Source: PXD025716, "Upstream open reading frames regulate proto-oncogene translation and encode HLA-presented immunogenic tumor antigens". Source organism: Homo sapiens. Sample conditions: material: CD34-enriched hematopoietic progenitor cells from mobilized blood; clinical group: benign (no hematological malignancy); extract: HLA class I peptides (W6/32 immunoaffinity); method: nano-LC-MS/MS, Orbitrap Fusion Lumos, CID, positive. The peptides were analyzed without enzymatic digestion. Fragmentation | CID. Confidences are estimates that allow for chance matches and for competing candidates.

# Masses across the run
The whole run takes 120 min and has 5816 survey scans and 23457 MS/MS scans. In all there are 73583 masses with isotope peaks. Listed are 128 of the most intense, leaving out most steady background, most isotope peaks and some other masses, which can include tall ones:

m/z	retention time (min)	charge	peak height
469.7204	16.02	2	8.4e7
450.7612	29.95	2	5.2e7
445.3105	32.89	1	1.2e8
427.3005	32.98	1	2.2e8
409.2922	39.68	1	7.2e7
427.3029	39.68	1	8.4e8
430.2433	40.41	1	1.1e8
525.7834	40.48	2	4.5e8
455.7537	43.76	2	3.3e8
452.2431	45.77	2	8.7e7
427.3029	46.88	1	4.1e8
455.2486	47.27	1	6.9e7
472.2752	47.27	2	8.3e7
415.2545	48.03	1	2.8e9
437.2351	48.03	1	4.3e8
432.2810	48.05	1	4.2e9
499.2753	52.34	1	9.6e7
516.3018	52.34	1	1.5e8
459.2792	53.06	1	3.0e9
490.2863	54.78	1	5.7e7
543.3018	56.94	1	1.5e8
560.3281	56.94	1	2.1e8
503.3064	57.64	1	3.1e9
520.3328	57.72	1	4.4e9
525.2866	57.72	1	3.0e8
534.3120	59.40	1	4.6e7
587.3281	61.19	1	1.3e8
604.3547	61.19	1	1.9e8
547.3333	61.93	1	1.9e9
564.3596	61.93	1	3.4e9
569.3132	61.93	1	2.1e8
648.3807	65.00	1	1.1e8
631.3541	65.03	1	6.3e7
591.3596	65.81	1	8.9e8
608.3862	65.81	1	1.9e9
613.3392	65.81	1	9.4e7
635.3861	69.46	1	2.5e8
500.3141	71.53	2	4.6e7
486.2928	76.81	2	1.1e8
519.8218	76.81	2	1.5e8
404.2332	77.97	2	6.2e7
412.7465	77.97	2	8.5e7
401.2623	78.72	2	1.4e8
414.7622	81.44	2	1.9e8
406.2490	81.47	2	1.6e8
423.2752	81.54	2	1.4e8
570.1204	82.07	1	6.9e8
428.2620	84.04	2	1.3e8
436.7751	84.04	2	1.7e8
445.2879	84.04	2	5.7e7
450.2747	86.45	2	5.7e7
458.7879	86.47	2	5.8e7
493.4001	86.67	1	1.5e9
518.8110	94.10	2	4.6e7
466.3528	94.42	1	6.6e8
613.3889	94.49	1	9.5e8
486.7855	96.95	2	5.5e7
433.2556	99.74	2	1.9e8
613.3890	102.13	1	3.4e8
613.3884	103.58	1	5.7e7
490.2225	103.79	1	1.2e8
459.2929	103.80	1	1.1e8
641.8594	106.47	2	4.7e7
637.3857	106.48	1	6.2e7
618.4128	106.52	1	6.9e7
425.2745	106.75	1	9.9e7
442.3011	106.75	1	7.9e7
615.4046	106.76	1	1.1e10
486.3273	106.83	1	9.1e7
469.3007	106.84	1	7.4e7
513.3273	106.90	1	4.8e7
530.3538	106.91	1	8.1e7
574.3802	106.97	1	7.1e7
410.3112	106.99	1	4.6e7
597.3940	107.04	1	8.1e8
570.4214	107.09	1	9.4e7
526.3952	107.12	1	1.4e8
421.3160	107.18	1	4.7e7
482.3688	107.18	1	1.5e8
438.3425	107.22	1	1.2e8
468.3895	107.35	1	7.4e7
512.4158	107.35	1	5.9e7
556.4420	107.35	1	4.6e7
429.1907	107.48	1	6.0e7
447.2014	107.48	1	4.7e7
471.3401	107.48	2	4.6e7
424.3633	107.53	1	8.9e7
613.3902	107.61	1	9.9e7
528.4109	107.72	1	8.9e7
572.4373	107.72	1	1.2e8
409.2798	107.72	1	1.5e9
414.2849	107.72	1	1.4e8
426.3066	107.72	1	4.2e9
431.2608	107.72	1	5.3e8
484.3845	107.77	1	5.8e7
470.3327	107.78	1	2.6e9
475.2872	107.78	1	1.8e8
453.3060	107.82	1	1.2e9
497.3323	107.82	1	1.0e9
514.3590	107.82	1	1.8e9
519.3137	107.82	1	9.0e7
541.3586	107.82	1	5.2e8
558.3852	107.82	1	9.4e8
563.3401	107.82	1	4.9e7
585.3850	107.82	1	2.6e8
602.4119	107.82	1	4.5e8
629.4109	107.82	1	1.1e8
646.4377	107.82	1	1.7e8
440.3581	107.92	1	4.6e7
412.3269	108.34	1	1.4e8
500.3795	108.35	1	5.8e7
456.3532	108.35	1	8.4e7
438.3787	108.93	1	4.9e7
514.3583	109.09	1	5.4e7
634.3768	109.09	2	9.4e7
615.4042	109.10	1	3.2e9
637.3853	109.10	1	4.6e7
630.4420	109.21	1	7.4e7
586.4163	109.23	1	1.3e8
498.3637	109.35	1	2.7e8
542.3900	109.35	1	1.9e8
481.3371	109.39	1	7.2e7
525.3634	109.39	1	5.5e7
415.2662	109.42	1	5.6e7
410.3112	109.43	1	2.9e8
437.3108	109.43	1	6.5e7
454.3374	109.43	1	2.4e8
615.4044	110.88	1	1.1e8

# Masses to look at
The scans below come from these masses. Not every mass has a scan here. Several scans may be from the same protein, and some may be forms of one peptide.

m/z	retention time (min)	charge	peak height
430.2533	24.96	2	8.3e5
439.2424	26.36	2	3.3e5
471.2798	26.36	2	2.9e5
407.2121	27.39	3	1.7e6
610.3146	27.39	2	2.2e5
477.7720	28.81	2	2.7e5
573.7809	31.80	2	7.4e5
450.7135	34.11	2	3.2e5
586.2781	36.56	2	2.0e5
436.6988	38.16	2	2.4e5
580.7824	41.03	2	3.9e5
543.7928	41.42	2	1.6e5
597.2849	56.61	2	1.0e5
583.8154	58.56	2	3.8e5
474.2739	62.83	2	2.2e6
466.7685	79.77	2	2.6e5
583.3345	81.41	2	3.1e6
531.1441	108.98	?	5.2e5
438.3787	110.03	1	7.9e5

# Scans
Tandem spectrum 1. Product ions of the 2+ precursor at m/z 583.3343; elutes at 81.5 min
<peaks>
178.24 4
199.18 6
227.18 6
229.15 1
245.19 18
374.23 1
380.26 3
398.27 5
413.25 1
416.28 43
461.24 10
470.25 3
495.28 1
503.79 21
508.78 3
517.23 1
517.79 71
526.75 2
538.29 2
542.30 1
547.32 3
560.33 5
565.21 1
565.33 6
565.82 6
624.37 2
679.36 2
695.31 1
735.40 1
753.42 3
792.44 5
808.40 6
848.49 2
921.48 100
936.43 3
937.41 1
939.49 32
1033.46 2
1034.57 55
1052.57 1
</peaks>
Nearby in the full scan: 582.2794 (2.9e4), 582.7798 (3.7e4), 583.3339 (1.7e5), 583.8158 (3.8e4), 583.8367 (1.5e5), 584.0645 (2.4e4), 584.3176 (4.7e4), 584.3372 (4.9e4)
Top hit: ILWEHLEIL [near certain]
Protein: Protein C-ets-1 (ETS1, P14921)
Fragment assignments:
199.18,a2
227.18,b2
245.19,y2
374.23,y3
413.25,b3
461.24,b7(2+)
470.25,y7(2+)
508.78,b8-H2O(2+)
517.79,b8(2+)
542.30,b4
624.37,y5
679.36,b5
735.40,y6-H2O
753.42,y6
792.44,b6
921.48,b7
939.49,y7
1034.57,b8
1052.57,y8

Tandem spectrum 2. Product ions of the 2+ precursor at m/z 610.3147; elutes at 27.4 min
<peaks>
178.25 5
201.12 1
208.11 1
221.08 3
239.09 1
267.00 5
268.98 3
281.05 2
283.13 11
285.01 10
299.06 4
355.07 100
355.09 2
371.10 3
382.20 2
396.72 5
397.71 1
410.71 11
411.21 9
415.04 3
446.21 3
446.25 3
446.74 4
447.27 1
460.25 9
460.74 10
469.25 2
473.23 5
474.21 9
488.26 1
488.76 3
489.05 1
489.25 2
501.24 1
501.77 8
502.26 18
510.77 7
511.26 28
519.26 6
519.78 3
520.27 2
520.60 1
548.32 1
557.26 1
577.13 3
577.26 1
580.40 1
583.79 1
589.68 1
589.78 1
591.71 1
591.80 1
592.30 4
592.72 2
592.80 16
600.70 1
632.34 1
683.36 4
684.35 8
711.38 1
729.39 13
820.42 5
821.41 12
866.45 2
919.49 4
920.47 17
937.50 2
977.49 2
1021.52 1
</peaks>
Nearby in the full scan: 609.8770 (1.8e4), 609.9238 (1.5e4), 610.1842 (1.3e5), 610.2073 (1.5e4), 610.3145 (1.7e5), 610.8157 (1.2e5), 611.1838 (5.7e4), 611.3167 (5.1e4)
Top hit: QPQHPLHVTY [near certain]
Protein: Phosphatidylethanolamine-binding protein 1 (PEBP1, P30086)
Fragment assignments:
201.12,int(VT)
208.11,b2-H2O
283.13,y2
382.20,y3
410.71,b7-H2O(2+)
411.21,b7-NH3(2+)
447.27,int(PLHV)
460.25,b8-H2O(2+)
460.74,b8-NH3(2+)
469.25,b8(2+)
473.23,b4-H2O
474.21,b4-NH3
488.76,y8-H2O(2+)
489.25,y8-NH3(2+)
501.24,y4-H2O
510.77,b9-H2O(2+)
511.26,b9-NH3(2+)
519.26,y4
519.78,b9(2+)
548.32,int(PLHVT)
632.34,y5
683.36,b6-H2O
684.35,b6-NH3
711.38,y6-H2O
729.39,y6
820.42,b7-H2O
821.41,b7-NH3
866.45,y7
919.49,b8-H2O
920.47,b8-NH3
937.50,b8
977.49,y8-NH3
1021.52,b9-NH3

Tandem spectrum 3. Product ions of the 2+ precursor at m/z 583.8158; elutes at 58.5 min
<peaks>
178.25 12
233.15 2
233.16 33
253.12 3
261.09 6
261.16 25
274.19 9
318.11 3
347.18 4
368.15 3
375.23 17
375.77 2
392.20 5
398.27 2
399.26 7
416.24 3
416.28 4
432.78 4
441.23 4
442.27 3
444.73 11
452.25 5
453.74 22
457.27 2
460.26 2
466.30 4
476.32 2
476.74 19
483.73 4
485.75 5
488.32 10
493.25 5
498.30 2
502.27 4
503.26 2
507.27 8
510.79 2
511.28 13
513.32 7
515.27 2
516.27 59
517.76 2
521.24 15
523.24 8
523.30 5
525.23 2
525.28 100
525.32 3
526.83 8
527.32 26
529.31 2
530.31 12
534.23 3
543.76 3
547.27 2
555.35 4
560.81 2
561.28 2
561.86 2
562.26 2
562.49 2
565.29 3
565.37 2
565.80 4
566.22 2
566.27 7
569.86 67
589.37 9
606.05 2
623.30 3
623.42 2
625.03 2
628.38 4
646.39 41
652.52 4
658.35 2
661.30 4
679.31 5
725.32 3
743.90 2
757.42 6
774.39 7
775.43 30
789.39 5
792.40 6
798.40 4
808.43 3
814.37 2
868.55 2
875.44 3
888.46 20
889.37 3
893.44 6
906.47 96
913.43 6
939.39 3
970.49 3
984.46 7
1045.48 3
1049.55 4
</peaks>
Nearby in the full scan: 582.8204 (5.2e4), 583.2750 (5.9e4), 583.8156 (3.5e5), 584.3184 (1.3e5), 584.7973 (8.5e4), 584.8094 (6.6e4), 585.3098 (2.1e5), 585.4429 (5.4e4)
Top hit: FIMEGTLTRV [near certain]
Protein: Son of sevenless homolog 1 (SOS1, Q07889)
Fragment assignments:
233.16,a2
261.09,int(ME)
261.16,b2
274.19,y2
318.11,int(MEG)
375.23,y3
392.20,b3
444.73,y8-H2O(2+)
453.74,y8(2+)
488.32,y4
493.25,a4
516.27,b9-H2O(2+)
521.24,b4
525.28,b9(2+)
589.37,y5
628.38,y6-H2O
646.39,y6
661.30,b6-H2O
679.31,b6
757.42,y7-H2O
774.39,b7-H2O
775.43,y7
792.40,b7
875.44,b8-H2O
888.46,y8-H2O
893.44,b8
906.47,y8
1049.55,b9

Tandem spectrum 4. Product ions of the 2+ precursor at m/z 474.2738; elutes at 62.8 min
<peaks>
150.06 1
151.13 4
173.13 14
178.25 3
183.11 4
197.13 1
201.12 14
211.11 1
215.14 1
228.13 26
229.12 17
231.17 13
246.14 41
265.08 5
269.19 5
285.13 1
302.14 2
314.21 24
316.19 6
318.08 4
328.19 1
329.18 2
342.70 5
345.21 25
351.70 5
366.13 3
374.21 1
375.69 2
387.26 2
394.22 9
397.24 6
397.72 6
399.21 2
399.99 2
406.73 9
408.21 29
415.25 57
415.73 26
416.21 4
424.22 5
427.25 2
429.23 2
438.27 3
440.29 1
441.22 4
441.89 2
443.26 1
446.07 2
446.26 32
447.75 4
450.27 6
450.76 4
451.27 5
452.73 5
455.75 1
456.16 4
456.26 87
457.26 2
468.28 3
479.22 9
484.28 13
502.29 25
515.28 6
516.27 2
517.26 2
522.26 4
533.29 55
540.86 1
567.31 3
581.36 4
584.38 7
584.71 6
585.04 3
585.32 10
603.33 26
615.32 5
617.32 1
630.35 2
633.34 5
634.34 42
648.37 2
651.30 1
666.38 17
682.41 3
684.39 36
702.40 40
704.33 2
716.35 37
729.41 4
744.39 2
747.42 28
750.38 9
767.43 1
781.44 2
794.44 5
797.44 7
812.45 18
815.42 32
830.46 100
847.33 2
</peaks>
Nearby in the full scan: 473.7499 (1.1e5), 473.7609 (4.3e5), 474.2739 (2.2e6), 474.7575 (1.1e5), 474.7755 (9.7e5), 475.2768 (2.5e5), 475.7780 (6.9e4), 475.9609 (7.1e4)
Top hit: SLLTSTVQV [near certain]
Protein: Sp110 nuclear body protein (SP110, Q9HB58)
Fragment assignments:
173.13,a2
183.11,b2-H2O
197.13,int(LT-H2O)
201.12,b2
215.14,int(LT)
228.13,y2-H2O
229.12,y2-NH3
246.14,y2
314.21,b3
328.19,y3-NH3
329.18,int(TVQ)
345.21,y3
387.26,a4
397.24,b4-H2O
415.25,b4
416.21,int(STVQ)
429.23,y4-NH3
446.26,y4
484.28,b5-H2O
502.29,b5
515.28,y5-H2O
516.27,y5-NH3
533.29,y5
585.32,b6-H2O
603.33,b6
617.32,y6-NH3
634.34,y6
684.39,b7-H2O
702.40,b7
729.41,y7-H2O
747.42,y7
812.45,b8-H2O
830.46,b8

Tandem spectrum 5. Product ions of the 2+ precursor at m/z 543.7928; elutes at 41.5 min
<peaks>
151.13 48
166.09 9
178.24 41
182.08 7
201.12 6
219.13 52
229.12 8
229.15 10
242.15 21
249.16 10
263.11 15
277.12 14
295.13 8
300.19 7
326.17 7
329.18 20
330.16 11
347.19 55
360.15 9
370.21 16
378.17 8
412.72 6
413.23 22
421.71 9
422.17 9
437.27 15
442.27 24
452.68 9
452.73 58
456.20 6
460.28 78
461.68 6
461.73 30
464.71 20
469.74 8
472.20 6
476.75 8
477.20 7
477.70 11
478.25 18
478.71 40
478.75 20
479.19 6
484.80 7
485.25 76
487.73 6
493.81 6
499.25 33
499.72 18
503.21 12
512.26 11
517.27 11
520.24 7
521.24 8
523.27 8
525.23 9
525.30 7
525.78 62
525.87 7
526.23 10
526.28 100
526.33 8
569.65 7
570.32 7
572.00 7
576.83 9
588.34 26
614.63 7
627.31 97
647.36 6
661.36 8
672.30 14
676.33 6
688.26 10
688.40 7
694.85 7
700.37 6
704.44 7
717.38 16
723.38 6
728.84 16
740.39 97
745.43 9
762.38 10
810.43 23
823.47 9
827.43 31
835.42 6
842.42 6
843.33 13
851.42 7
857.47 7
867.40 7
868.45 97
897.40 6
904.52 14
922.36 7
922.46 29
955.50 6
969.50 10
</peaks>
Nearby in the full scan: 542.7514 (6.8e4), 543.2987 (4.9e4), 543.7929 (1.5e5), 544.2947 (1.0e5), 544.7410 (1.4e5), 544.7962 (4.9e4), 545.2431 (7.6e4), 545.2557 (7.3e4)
Top hit: LQQEQLQTV [near certain]
Protein: Caprin-1 (CAPRIN1, Q14444)
Fragment assignments:
201.12,y2-H2O
219.13,y2
242.15,b2
329.18,y3-H2O
330.16,y3-NH3
347.19,y3
370.21,b3
442.27,y4-H2O
460.28,y4
499.25,b4
570.32,y5-H2O
588.34,y5
627.31,b5
717.38,y6
740.39,b6
827.43,y7-H2O
851.42,b7-NH3
868.45,b7
969.50,b8

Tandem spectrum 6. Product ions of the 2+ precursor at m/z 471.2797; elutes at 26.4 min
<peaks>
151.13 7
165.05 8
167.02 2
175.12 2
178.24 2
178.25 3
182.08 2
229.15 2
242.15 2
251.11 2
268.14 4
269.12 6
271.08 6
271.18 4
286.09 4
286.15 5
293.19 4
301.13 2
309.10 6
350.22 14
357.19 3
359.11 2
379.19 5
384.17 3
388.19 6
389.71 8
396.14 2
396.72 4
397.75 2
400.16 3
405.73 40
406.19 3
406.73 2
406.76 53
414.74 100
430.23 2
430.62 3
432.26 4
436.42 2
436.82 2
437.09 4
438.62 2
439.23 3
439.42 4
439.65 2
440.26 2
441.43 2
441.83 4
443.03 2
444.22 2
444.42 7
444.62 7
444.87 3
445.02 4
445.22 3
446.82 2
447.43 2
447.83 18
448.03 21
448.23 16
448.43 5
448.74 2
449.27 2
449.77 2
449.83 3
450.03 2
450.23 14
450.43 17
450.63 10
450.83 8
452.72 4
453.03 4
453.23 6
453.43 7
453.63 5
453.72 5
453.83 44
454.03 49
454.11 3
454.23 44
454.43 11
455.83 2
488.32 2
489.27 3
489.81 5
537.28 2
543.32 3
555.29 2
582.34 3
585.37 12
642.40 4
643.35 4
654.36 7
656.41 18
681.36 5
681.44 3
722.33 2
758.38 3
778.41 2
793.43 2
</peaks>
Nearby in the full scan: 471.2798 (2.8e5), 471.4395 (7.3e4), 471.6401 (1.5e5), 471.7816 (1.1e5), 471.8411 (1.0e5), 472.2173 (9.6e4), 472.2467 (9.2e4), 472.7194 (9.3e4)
Top hit: ERAPTVRL [near certain]
Protein: Granulocyte colony-stimulating factor receptor (CSF3R, Q99062)
Fragment assignments:
268.14,b2-H2O
269.12,b2-NH3
271.18,y2-NH3
286.15,b2
293.19,y5(2+)
357.19,b3
396.72,b7-H2O(2+)
397.75,y7-H2O(2+)
405.73,b7(2+)
406.76,y7(2+)
488.32,y4
537.28,b5-H2O
555.29,b5
585.37,y5
654.36,b6
656.41,y6
793.43,b7-NH3

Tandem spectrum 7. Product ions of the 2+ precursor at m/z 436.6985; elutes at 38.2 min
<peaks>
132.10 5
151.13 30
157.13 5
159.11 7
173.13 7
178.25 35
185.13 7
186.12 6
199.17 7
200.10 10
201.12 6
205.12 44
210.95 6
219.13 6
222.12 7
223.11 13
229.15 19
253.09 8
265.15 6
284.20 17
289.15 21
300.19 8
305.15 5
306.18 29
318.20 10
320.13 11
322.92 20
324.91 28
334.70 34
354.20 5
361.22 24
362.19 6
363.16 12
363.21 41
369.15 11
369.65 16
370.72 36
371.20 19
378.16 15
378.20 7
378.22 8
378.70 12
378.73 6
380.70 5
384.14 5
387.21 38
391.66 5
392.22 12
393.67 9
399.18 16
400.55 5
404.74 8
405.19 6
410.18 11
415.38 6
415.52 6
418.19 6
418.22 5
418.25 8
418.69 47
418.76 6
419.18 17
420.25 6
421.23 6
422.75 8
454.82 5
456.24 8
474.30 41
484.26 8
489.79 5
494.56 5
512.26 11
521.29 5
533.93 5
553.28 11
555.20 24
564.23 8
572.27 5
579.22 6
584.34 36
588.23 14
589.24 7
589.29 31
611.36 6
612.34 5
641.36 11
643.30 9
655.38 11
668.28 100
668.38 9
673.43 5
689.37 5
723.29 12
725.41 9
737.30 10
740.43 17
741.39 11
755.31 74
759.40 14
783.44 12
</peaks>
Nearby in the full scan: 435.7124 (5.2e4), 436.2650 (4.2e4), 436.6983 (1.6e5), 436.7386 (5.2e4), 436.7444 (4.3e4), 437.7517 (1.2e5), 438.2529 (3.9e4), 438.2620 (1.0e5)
Top hit: DHNGMLSV [toss-up]
Protein: Serine/arginine repetitive matrix protein 2 (SRRM2, Q9UQ35), if the peptide is right
Fragment assignments:
205.12,y2
253.09,b2
300.19,y3-H2O
318.20,y3
369.15,b7-H2O(2+)
369.65,b7-NH3(2+)
378.16,b7(2+)
555.20,b5
668.28,b6
737.30,b7-H2O
755.31,b7
Another precursor seems to contribute: ALVSGGVAQA/2 at m/z 436.74, with b2 185.13, b3 284.20, y3 289.15, b7 584.34, y7 589.29, b8 655.38, b9 783.44

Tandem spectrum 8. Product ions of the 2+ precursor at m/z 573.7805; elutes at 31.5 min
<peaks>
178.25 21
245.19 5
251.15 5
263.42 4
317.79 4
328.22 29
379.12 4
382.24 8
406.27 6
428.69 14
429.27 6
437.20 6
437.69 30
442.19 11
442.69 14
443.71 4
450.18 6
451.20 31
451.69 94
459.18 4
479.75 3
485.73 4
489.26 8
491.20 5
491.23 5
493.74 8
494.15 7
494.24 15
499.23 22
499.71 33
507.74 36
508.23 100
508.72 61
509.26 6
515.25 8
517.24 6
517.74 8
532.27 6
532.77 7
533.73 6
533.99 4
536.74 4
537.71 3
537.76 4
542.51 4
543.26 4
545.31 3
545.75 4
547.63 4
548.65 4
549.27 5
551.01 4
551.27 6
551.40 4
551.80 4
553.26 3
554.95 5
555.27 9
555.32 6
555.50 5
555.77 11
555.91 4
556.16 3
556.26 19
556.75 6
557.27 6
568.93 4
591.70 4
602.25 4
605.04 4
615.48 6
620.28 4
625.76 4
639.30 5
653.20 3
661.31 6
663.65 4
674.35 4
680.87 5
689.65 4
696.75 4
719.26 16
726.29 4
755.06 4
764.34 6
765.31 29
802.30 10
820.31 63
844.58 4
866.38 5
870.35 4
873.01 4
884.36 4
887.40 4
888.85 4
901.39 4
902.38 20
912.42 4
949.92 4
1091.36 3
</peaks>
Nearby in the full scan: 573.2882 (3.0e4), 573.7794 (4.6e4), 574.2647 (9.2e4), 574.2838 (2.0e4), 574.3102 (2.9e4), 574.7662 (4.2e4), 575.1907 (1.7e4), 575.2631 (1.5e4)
Top hit: ERDSNYHLL [near certain]
Protein: Glutamate dehydrogenase 2, mitochondrial (GLUD2, P49448) (or a close relative)
Fragment assignments:
245.19,y2
382.24,y3
442.69,b7-H2O(2+)
451.69,b7(2+)
499.23,b8-H2O(2+)
499.71,b8-NH3(2+)
508.23,b8(2+)
509.26,y8(2+)
545.31,y4
602.25,b5
765.31,b6
884.36,b7-H2O
902.38,b7

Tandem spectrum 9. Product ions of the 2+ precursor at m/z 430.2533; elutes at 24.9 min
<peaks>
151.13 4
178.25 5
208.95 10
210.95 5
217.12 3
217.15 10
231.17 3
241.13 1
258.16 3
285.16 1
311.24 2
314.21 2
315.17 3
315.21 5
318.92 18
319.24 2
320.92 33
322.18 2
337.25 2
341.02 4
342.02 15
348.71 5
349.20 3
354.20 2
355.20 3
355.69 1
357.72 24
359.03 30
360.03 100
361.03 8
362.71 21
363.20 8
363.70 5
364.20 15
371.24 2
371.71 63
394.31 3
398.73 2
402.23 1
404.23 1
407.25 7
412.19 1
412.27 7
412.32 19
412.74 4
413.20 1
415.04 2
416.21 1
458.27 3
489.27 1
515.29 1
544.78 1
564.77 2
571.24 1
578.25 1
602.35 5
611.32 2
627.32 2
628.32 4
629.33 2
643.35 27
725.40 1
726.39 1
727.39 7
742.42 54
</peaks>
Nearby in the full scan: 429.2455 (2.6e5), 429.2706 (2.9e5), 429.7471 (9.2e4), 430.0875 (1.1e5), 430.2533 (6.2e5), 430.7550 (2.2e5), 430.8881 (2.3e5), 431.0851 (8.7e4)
Top hit: TRISGQVV [near certain]
Protein: DNA replication licensing factor MCM6 (MCM6, Q14566)
Fragment assignments:
217.15,y2
241.13,b2-NH3
258.16,b2
285.16,int(GQV)
322.18,b6(2+)
362.71,b7-H2O(2+)
363.20,b7-NH3(2+)
371.24,b3
371.71,b7(2+)
402.23,y4
458.27,b4
489.27,y5
515.29,b5
602.35,y6
643.35,b6
725.40,b7-NH3
742.42,b7

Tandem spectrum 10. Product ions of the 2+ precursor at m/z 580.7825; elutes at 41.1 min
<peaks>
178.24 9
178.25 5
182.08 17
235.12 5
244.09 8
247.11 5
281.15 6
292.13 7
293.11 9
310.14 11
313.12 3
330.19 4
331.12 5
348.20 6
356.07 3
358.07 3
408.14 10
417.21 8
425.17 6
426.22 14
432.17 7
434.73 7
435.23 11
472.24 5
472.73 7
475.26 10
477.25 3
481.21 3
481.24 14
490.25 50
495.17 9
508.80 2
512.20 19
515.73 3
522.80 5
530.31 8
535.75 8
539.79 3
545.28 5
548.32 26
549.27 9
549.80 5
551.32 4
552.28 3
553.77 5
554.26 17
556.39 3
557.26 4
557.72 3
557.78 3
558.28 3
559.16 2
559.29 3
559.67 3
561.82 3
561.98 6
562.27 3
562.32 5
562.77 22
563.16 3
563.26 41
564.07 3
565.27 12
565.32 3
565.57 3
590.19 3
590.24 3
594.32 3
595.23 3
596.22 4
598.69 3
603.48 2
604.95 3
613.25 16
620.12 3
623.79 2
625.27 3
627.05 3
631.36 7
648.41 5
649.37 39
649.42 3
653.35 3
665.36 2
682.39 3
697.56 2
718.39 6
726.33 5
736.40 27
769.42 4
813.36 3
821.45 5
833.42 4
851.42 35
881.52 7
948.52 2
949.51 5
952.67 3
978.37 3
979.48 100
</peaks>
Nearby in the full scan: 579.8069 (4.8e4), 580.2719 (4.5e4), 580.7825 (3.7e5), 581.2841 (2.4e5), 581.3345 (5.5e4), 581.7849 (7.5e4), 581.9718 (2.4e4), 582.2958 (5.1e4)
Top hit: HPLSLTSDQY [near certain]
Protein: Interferon regulatory factor 3 (IRF3, Q14653)
Fragment assignments:
182.08,y1
235.12,b2
244.09,int(DQ)
292.13,y2-H2O
293.11,y2-NH3
310.14,y2
313.12,int(SDQ-H2O)
330.19,b3-H2O
331.12,int(SDQ)
348.20,b3
408.14,y3-NH3
417.21,b8-H2O(2+)
425.17,y3
426.22,b8(2+)
432.17,int(TSDQ)
435.23,b4
481.24,b9-H2O(2+)
490.25,b9(2+)
495.17,y4-NH3
512.20,y4
530.31,b5-H2O
548.32,b5
595.23,y5-H2O
596.22,y5-NH3
613.25,y5
631.36,b6-H2O
649.37,b6
718.39,b7-H2O
726.33,y6
736.40,b7
813.36,y7
833.42,b8-H2O
851.42,b8
979.48,b9

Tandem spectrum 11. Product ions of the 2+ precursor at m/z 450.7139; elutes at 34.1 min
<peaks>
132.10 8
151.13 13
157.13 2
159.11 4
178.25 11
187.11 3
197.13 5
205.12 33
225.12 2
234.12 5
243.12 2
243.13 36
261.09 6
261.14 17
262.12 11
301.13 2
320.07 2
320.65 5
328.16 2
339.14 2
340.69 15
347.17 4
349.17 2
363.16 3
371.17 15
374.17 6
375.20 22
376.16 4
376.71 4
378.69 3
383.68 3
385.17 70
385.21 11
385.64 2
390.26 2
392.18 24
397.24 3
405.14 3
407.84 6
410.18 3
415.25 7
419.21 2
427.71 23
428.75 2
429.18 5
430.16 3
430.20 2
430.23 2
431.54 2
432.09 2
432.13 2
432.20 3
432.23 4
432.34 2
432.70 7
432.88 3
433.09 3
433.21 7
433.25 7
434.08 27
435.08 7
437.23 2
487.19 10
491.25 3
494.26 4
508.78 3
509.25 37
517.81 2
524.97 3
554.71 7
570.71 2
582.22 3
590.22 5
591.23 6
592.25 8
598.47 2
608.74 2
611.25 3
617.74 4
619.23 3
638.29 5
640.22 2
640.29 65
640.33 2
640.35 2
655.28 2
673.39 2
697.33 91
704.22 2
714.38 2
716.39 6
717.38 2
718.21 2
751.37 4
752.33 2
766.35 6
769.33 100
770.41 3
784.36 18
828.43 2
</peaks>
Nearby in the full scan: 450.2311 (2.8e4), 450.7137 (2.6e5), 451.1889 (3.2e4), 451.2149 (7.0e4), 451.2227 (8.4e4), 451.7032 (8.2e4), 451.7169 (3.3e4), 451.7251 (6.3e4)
Top hit: GHSGAVMEL [very likely]
Protein: U5 small nuclear ribonucleoprotein 40 kDa protein (SNRNP40, Q96DI7)
Fragment assignments:
132.10,y1
243.13,y2-H2O
261.09,int(ME)
261.14,y2
320.65,b7(2+)
339.14,b4
374.17,y3-H2O
376.16,b8-H2O(2+)
385.17,b8(2+)
392.18,y3
410.18,b5
491.25,y4
509.25,b6
640.29,b7
769.33,b8

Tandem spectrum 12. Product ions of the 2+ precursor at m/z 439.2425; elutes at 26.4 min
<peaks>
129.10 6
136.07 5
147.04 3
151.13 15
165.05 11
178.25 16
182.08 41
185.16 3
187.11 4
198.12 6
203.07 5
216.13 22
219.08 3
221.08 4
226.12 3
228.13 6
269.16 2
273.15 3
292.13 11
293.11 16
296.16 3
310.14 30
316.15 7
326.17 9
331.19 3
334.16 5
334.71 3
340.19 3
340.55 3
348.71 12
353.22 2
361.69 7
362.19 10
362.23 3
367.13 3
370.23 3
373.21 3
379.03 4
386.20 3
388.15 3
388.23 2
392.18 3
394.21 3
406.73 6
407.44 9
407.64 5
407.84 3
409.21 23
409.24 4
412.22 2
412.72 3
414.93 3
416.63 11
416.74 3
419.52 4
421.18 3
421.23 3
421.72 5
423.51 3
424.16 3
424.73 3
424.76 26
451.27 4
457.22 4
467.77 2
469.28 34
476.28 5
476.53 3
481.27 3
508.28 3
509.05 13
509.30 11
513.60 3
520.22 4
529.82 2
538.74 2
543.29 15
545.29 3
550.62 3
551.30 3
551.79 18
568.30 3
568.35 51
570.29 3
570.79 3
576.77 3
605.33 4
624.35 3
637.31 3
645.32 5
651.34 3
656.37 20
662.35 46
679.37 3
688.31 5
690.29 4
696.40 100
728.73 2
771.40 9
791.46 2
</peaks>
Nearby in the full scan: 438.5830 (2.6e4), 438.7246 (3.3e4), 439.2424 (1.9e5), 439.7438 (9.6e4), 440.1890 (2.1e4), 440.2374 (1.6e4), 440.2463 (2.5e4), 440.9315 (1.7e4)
Top hit: SKGPVVQY [near certain]
Protein: Histone-lysine N-methyltransferase SETDB1 (SETDB1, Q15047)
Fragment assignments:
136.07,Y immonium
182.08,y1
198.12,b2-H2O
216.13,b2
228.13,int(VQ)
273.15,b3
292.13,y2-H2O
293.11,y2-NH3
310.14,y2
340.19,b7-NH3(2+)
348.71,b7(2+)
353.22,int(GPVV)
392.18,y3-NH3
409.21,y3
451.27,b5-H2O
469.28,b5
508.28,y4
568.35,b6
605.33,y5
645.32,y6-NH3
662.35,y6
679.37,b7-NH3
696.40,b7

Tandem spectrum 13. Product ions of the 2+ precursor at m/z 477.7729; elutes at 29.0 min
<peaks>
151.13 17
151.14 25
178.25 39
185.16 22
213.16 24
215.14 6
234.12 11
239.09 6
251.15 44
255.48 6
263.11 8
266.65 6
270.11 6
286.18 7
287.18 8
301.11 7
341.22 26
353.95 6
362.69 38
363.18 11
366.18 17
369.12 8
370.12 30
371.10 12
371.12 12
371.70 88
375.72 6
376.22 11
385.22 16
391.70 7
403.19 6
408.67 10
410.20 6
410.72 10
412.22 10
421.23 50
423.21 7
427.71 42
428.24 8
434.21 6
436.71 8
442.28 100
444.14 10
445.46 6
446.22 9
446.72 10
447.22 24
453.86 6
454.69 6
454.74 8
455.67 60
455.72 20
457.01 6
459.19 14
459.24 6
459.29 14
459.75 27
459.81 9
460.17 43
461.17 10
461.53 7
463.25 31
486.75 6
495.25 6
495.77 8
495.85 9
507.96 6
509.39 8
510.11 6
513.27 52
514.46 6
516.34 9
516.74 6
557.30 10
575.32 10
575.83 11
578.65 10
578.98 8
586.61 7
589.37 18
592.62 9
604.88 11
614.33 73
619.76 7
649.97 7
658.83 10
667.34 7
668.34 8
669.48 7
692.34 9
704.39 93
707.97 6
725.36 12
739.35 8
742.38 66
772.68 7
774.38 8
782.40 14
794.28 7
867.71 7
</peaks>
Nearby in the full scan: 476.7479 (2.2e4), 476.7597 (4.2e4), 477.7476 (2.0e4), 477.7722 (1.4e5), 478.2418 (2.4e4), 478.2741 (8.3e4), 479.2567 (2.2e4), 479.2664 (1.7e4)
Top hit: VLQGDPRAV [near certain]
Protein: Granulocyte colony-stimulating factor receptor (CSF3R, Q99062)
Fragment assignments:
185.16,a2
213.16,b2
270.11,int(GDP)
301.11,int(QGD)
341.22,b3
362.69,y7-H2O(2+)
363.18,y7-NH3(2+)
371.70,y7(2+)
410.72,b8-NH3(2+)
428.24,y8(2+)
442.28,y4
495.25,b5-H2O
513.27,b5
557.30,y5
614.33,y6
725.36,y7-NH3
742.38,y7

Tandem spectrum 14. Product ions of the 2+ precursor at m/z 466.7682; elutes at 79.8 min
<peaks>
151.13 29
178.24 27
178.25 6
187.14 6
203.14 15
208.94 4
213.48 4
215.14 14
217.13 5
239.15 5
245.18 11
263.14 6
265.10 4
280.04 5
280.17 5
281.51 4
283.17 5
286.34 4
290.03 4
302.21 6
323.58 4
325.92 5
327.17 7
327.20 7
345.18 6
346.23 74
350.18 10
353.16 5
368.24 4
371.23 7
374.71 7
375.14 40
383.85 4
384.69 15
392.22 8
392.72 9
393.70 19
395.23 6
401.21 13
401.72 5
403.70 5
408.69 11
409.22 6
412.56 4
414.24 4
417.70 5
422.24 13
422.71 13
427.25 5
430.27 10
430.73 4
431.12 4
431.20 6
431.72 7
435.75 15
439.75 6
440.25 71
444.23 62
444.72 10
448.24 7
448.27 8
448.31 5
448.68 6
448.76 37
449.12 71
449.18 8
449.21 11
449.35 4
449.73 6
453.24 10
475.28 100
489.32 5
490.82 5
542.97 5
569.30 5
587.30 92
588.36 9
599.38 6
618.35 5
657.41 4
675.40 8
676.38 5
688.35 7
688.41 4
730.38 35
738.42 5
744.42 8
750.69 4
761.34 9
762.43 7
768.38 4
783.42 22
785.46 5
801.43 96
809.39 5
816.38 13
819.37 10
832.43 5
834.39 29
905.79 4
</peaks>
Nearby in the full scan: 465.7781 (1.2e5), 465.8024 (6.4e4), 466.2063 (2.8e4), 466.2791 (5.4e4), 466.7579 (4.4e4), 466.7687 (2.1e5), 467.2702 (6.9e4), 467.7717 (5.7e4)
Top hit: GLSSIETLL [near certain]
Protein: Dachshund homolog 1 (DACH1, Q9UI36)
Fragment assignments:
245.18,y2
327.17,b4-H2O
345.18,b4
346.23,y3
440.25,b5-H2O
475.28,y4
569.30,b6-H2O
587.30,b6
588.36,y5
675.40,y6
688.35,b7
744.42,y7-H2O
762.43,y7
783.42,b8-H2O
801.43,b8

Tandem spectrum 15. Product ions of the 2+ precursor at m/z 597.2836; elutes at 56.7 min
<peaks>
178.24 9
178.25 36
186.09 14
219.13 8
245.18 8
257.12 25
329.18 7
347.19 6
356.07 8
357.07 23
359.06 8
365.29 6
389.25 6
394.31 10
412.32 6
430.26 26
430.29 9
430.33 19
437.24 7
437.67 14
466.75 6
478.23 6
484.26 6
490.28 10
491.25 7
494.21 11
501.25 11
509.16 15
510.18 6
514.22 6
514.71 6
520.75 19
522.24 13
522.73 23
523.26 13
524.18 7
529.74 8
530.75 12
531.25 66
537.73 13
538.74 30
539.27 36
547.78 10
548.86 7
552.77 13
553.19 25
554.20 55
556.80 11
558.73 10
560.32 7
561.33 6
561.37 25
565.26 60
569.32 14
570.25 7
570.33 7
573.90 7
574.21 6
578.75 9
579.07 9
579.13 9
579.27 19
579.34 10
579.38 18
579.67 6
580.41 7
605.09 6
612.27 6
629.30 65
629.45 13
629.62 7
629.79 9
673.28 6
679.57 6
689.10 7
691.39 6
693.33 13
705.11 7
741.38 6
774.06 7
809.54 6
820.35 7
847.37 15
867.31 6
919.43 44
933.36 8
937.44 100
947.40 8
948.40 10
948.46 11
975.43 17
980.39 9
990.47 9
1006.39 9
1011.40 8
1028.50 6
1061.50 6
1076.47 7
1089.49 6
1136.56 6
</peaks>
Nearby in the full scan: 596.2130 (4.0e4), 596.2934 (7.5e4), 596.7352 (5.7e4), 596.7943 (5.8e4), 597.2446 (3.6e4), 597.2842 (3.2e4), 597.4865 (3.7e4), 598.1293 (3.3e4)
Top hit: NAAPFQSMQTV [near certain]
Protein: Caprin-1 (CAPRIN1, Q14444)
Fragment assignments:
186.09,b2
219.13,y2
257.12,b3
329.18,y3-H2O
347.19,y3
478.23,y4
501.25,b5
565.26,y5
612.27,b6-NH3
629.30,b6
693.33,y6
847.37,b8
919.43,y8-H2O
937.44,y8
975.43,b9
990.47,y9-H2O
1061.50,y10-H2O
1076.47,b10

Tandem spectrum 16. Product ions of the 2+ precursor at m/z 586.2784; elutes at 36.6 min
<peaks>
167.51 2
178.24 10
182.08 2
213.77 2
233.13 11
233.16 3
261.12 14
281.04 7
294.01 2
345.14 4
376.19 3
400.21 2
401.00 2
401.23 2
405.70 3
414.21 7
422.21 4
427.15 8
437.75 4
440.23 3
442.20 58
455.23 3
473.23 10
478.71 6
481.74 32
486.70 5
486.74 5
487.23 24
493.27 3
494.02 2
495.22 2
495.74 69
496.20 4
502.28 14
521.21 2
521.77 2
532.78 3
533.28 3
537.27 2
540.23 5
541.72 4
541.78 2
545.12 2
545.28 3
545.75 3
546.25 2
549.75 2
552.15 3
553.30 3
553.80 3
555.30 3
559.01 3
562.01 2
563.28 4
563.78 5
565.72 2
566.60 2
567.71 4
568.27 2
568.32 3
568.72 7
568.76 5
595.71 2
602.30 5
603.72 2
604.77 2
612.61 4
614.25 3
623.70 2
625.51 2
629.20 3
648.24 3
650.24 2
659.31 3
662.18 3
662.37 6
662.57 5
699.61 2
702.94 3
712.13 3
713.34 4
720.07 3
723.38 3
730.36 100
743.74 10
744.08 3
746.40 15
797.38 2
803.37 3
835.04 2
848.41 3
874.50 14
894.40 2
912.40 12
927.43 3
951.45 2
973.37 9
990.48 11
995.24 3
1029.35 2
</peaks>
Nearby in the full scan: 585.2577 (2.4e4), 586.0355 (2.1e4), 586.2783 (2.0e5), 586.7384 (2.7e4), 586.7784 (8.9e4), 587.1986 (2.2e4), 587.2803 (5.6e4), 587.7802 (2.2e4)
Top hit: FPRSNQPYY [near certain]
Protein: Caprin-1 (CAPRIN1, Q14444)
Fragment assignments:
182.08,y1
233.13,int(PY-CO)
261.12,int(PY)
345.14,y2
401.23,b3
405.70,b7-NH3(2+)
414.21,b7(2+)
442.20,y3
455.23,int(PRSN)
486.74,b8-H2O(2+)
487.23,b8-NH3(2+)
495.74,b8(2+)
602.30,b5
713.34,b6-NH3
730.36,b6
927.43,y7
990.48,b8

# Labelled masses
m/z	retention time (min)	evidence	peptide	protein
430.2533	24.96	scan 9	TRISGQVV	MCM6
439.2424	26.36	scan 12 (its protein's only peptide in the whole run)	SKGPVVQY	SETDB1 (rests on one peptide)
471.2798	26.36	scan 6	ERAPTVRL	CSF3R
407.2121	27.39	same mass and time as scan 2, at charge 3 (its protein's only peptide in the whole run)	QPQHPLHVTY	PEBP1 (rests on one peptide)
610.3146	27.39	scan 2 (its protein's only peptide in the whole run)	QPQHPLHVTY	PEBP1 (rests on one peptide)
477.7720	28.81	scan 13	VLQGDPRAV	CSF3R
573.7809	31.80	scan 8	ERDSNYHLL	GLUD2 (or a close relative)
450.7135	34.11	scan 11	GHSGAVMEL	SNRNP40
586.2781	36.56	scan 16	FPRSNQPYY	CAPRIN1
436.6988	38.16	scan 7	DHNGMLSV (uncertain)	SRRM2, if the peptide is right
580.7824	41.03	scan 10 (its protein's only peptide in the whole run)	HPLSLTSDQY	IRF3 (rests on one peptide)
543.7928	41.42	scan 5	LQQEQLQTV	CAPRIN1
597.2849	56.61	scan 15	NAAPFQSMQTV	CAPRIN1
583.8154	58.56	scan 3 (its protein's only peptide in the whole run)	FIMEGTLTRV	SOS1 (rests on one peptide)
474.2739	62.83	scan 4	SLLTSTVQV	SP110
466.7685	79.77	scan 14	GLSSIETLL	DACH1
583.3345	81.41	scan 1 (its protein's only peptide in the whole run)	ILWEHLEIL	ETS1 (rests on one peptide)
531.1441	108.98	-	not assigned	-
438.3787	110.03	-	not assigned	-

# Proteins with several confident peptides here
- Scans 5, 15 and 16: 3 peptides of Caprin-1 (CAPRIN1, Q14444). These scans cover residues 509-519, 561-569 and 597-605 of its 709 residues.
- Scans 6 and 13: 2 peptides of Granulocyte colony-stimulating factor receptor (CSF3R, Q99062). These scans cover residues 331-338 and 728-736 of its 836 residues.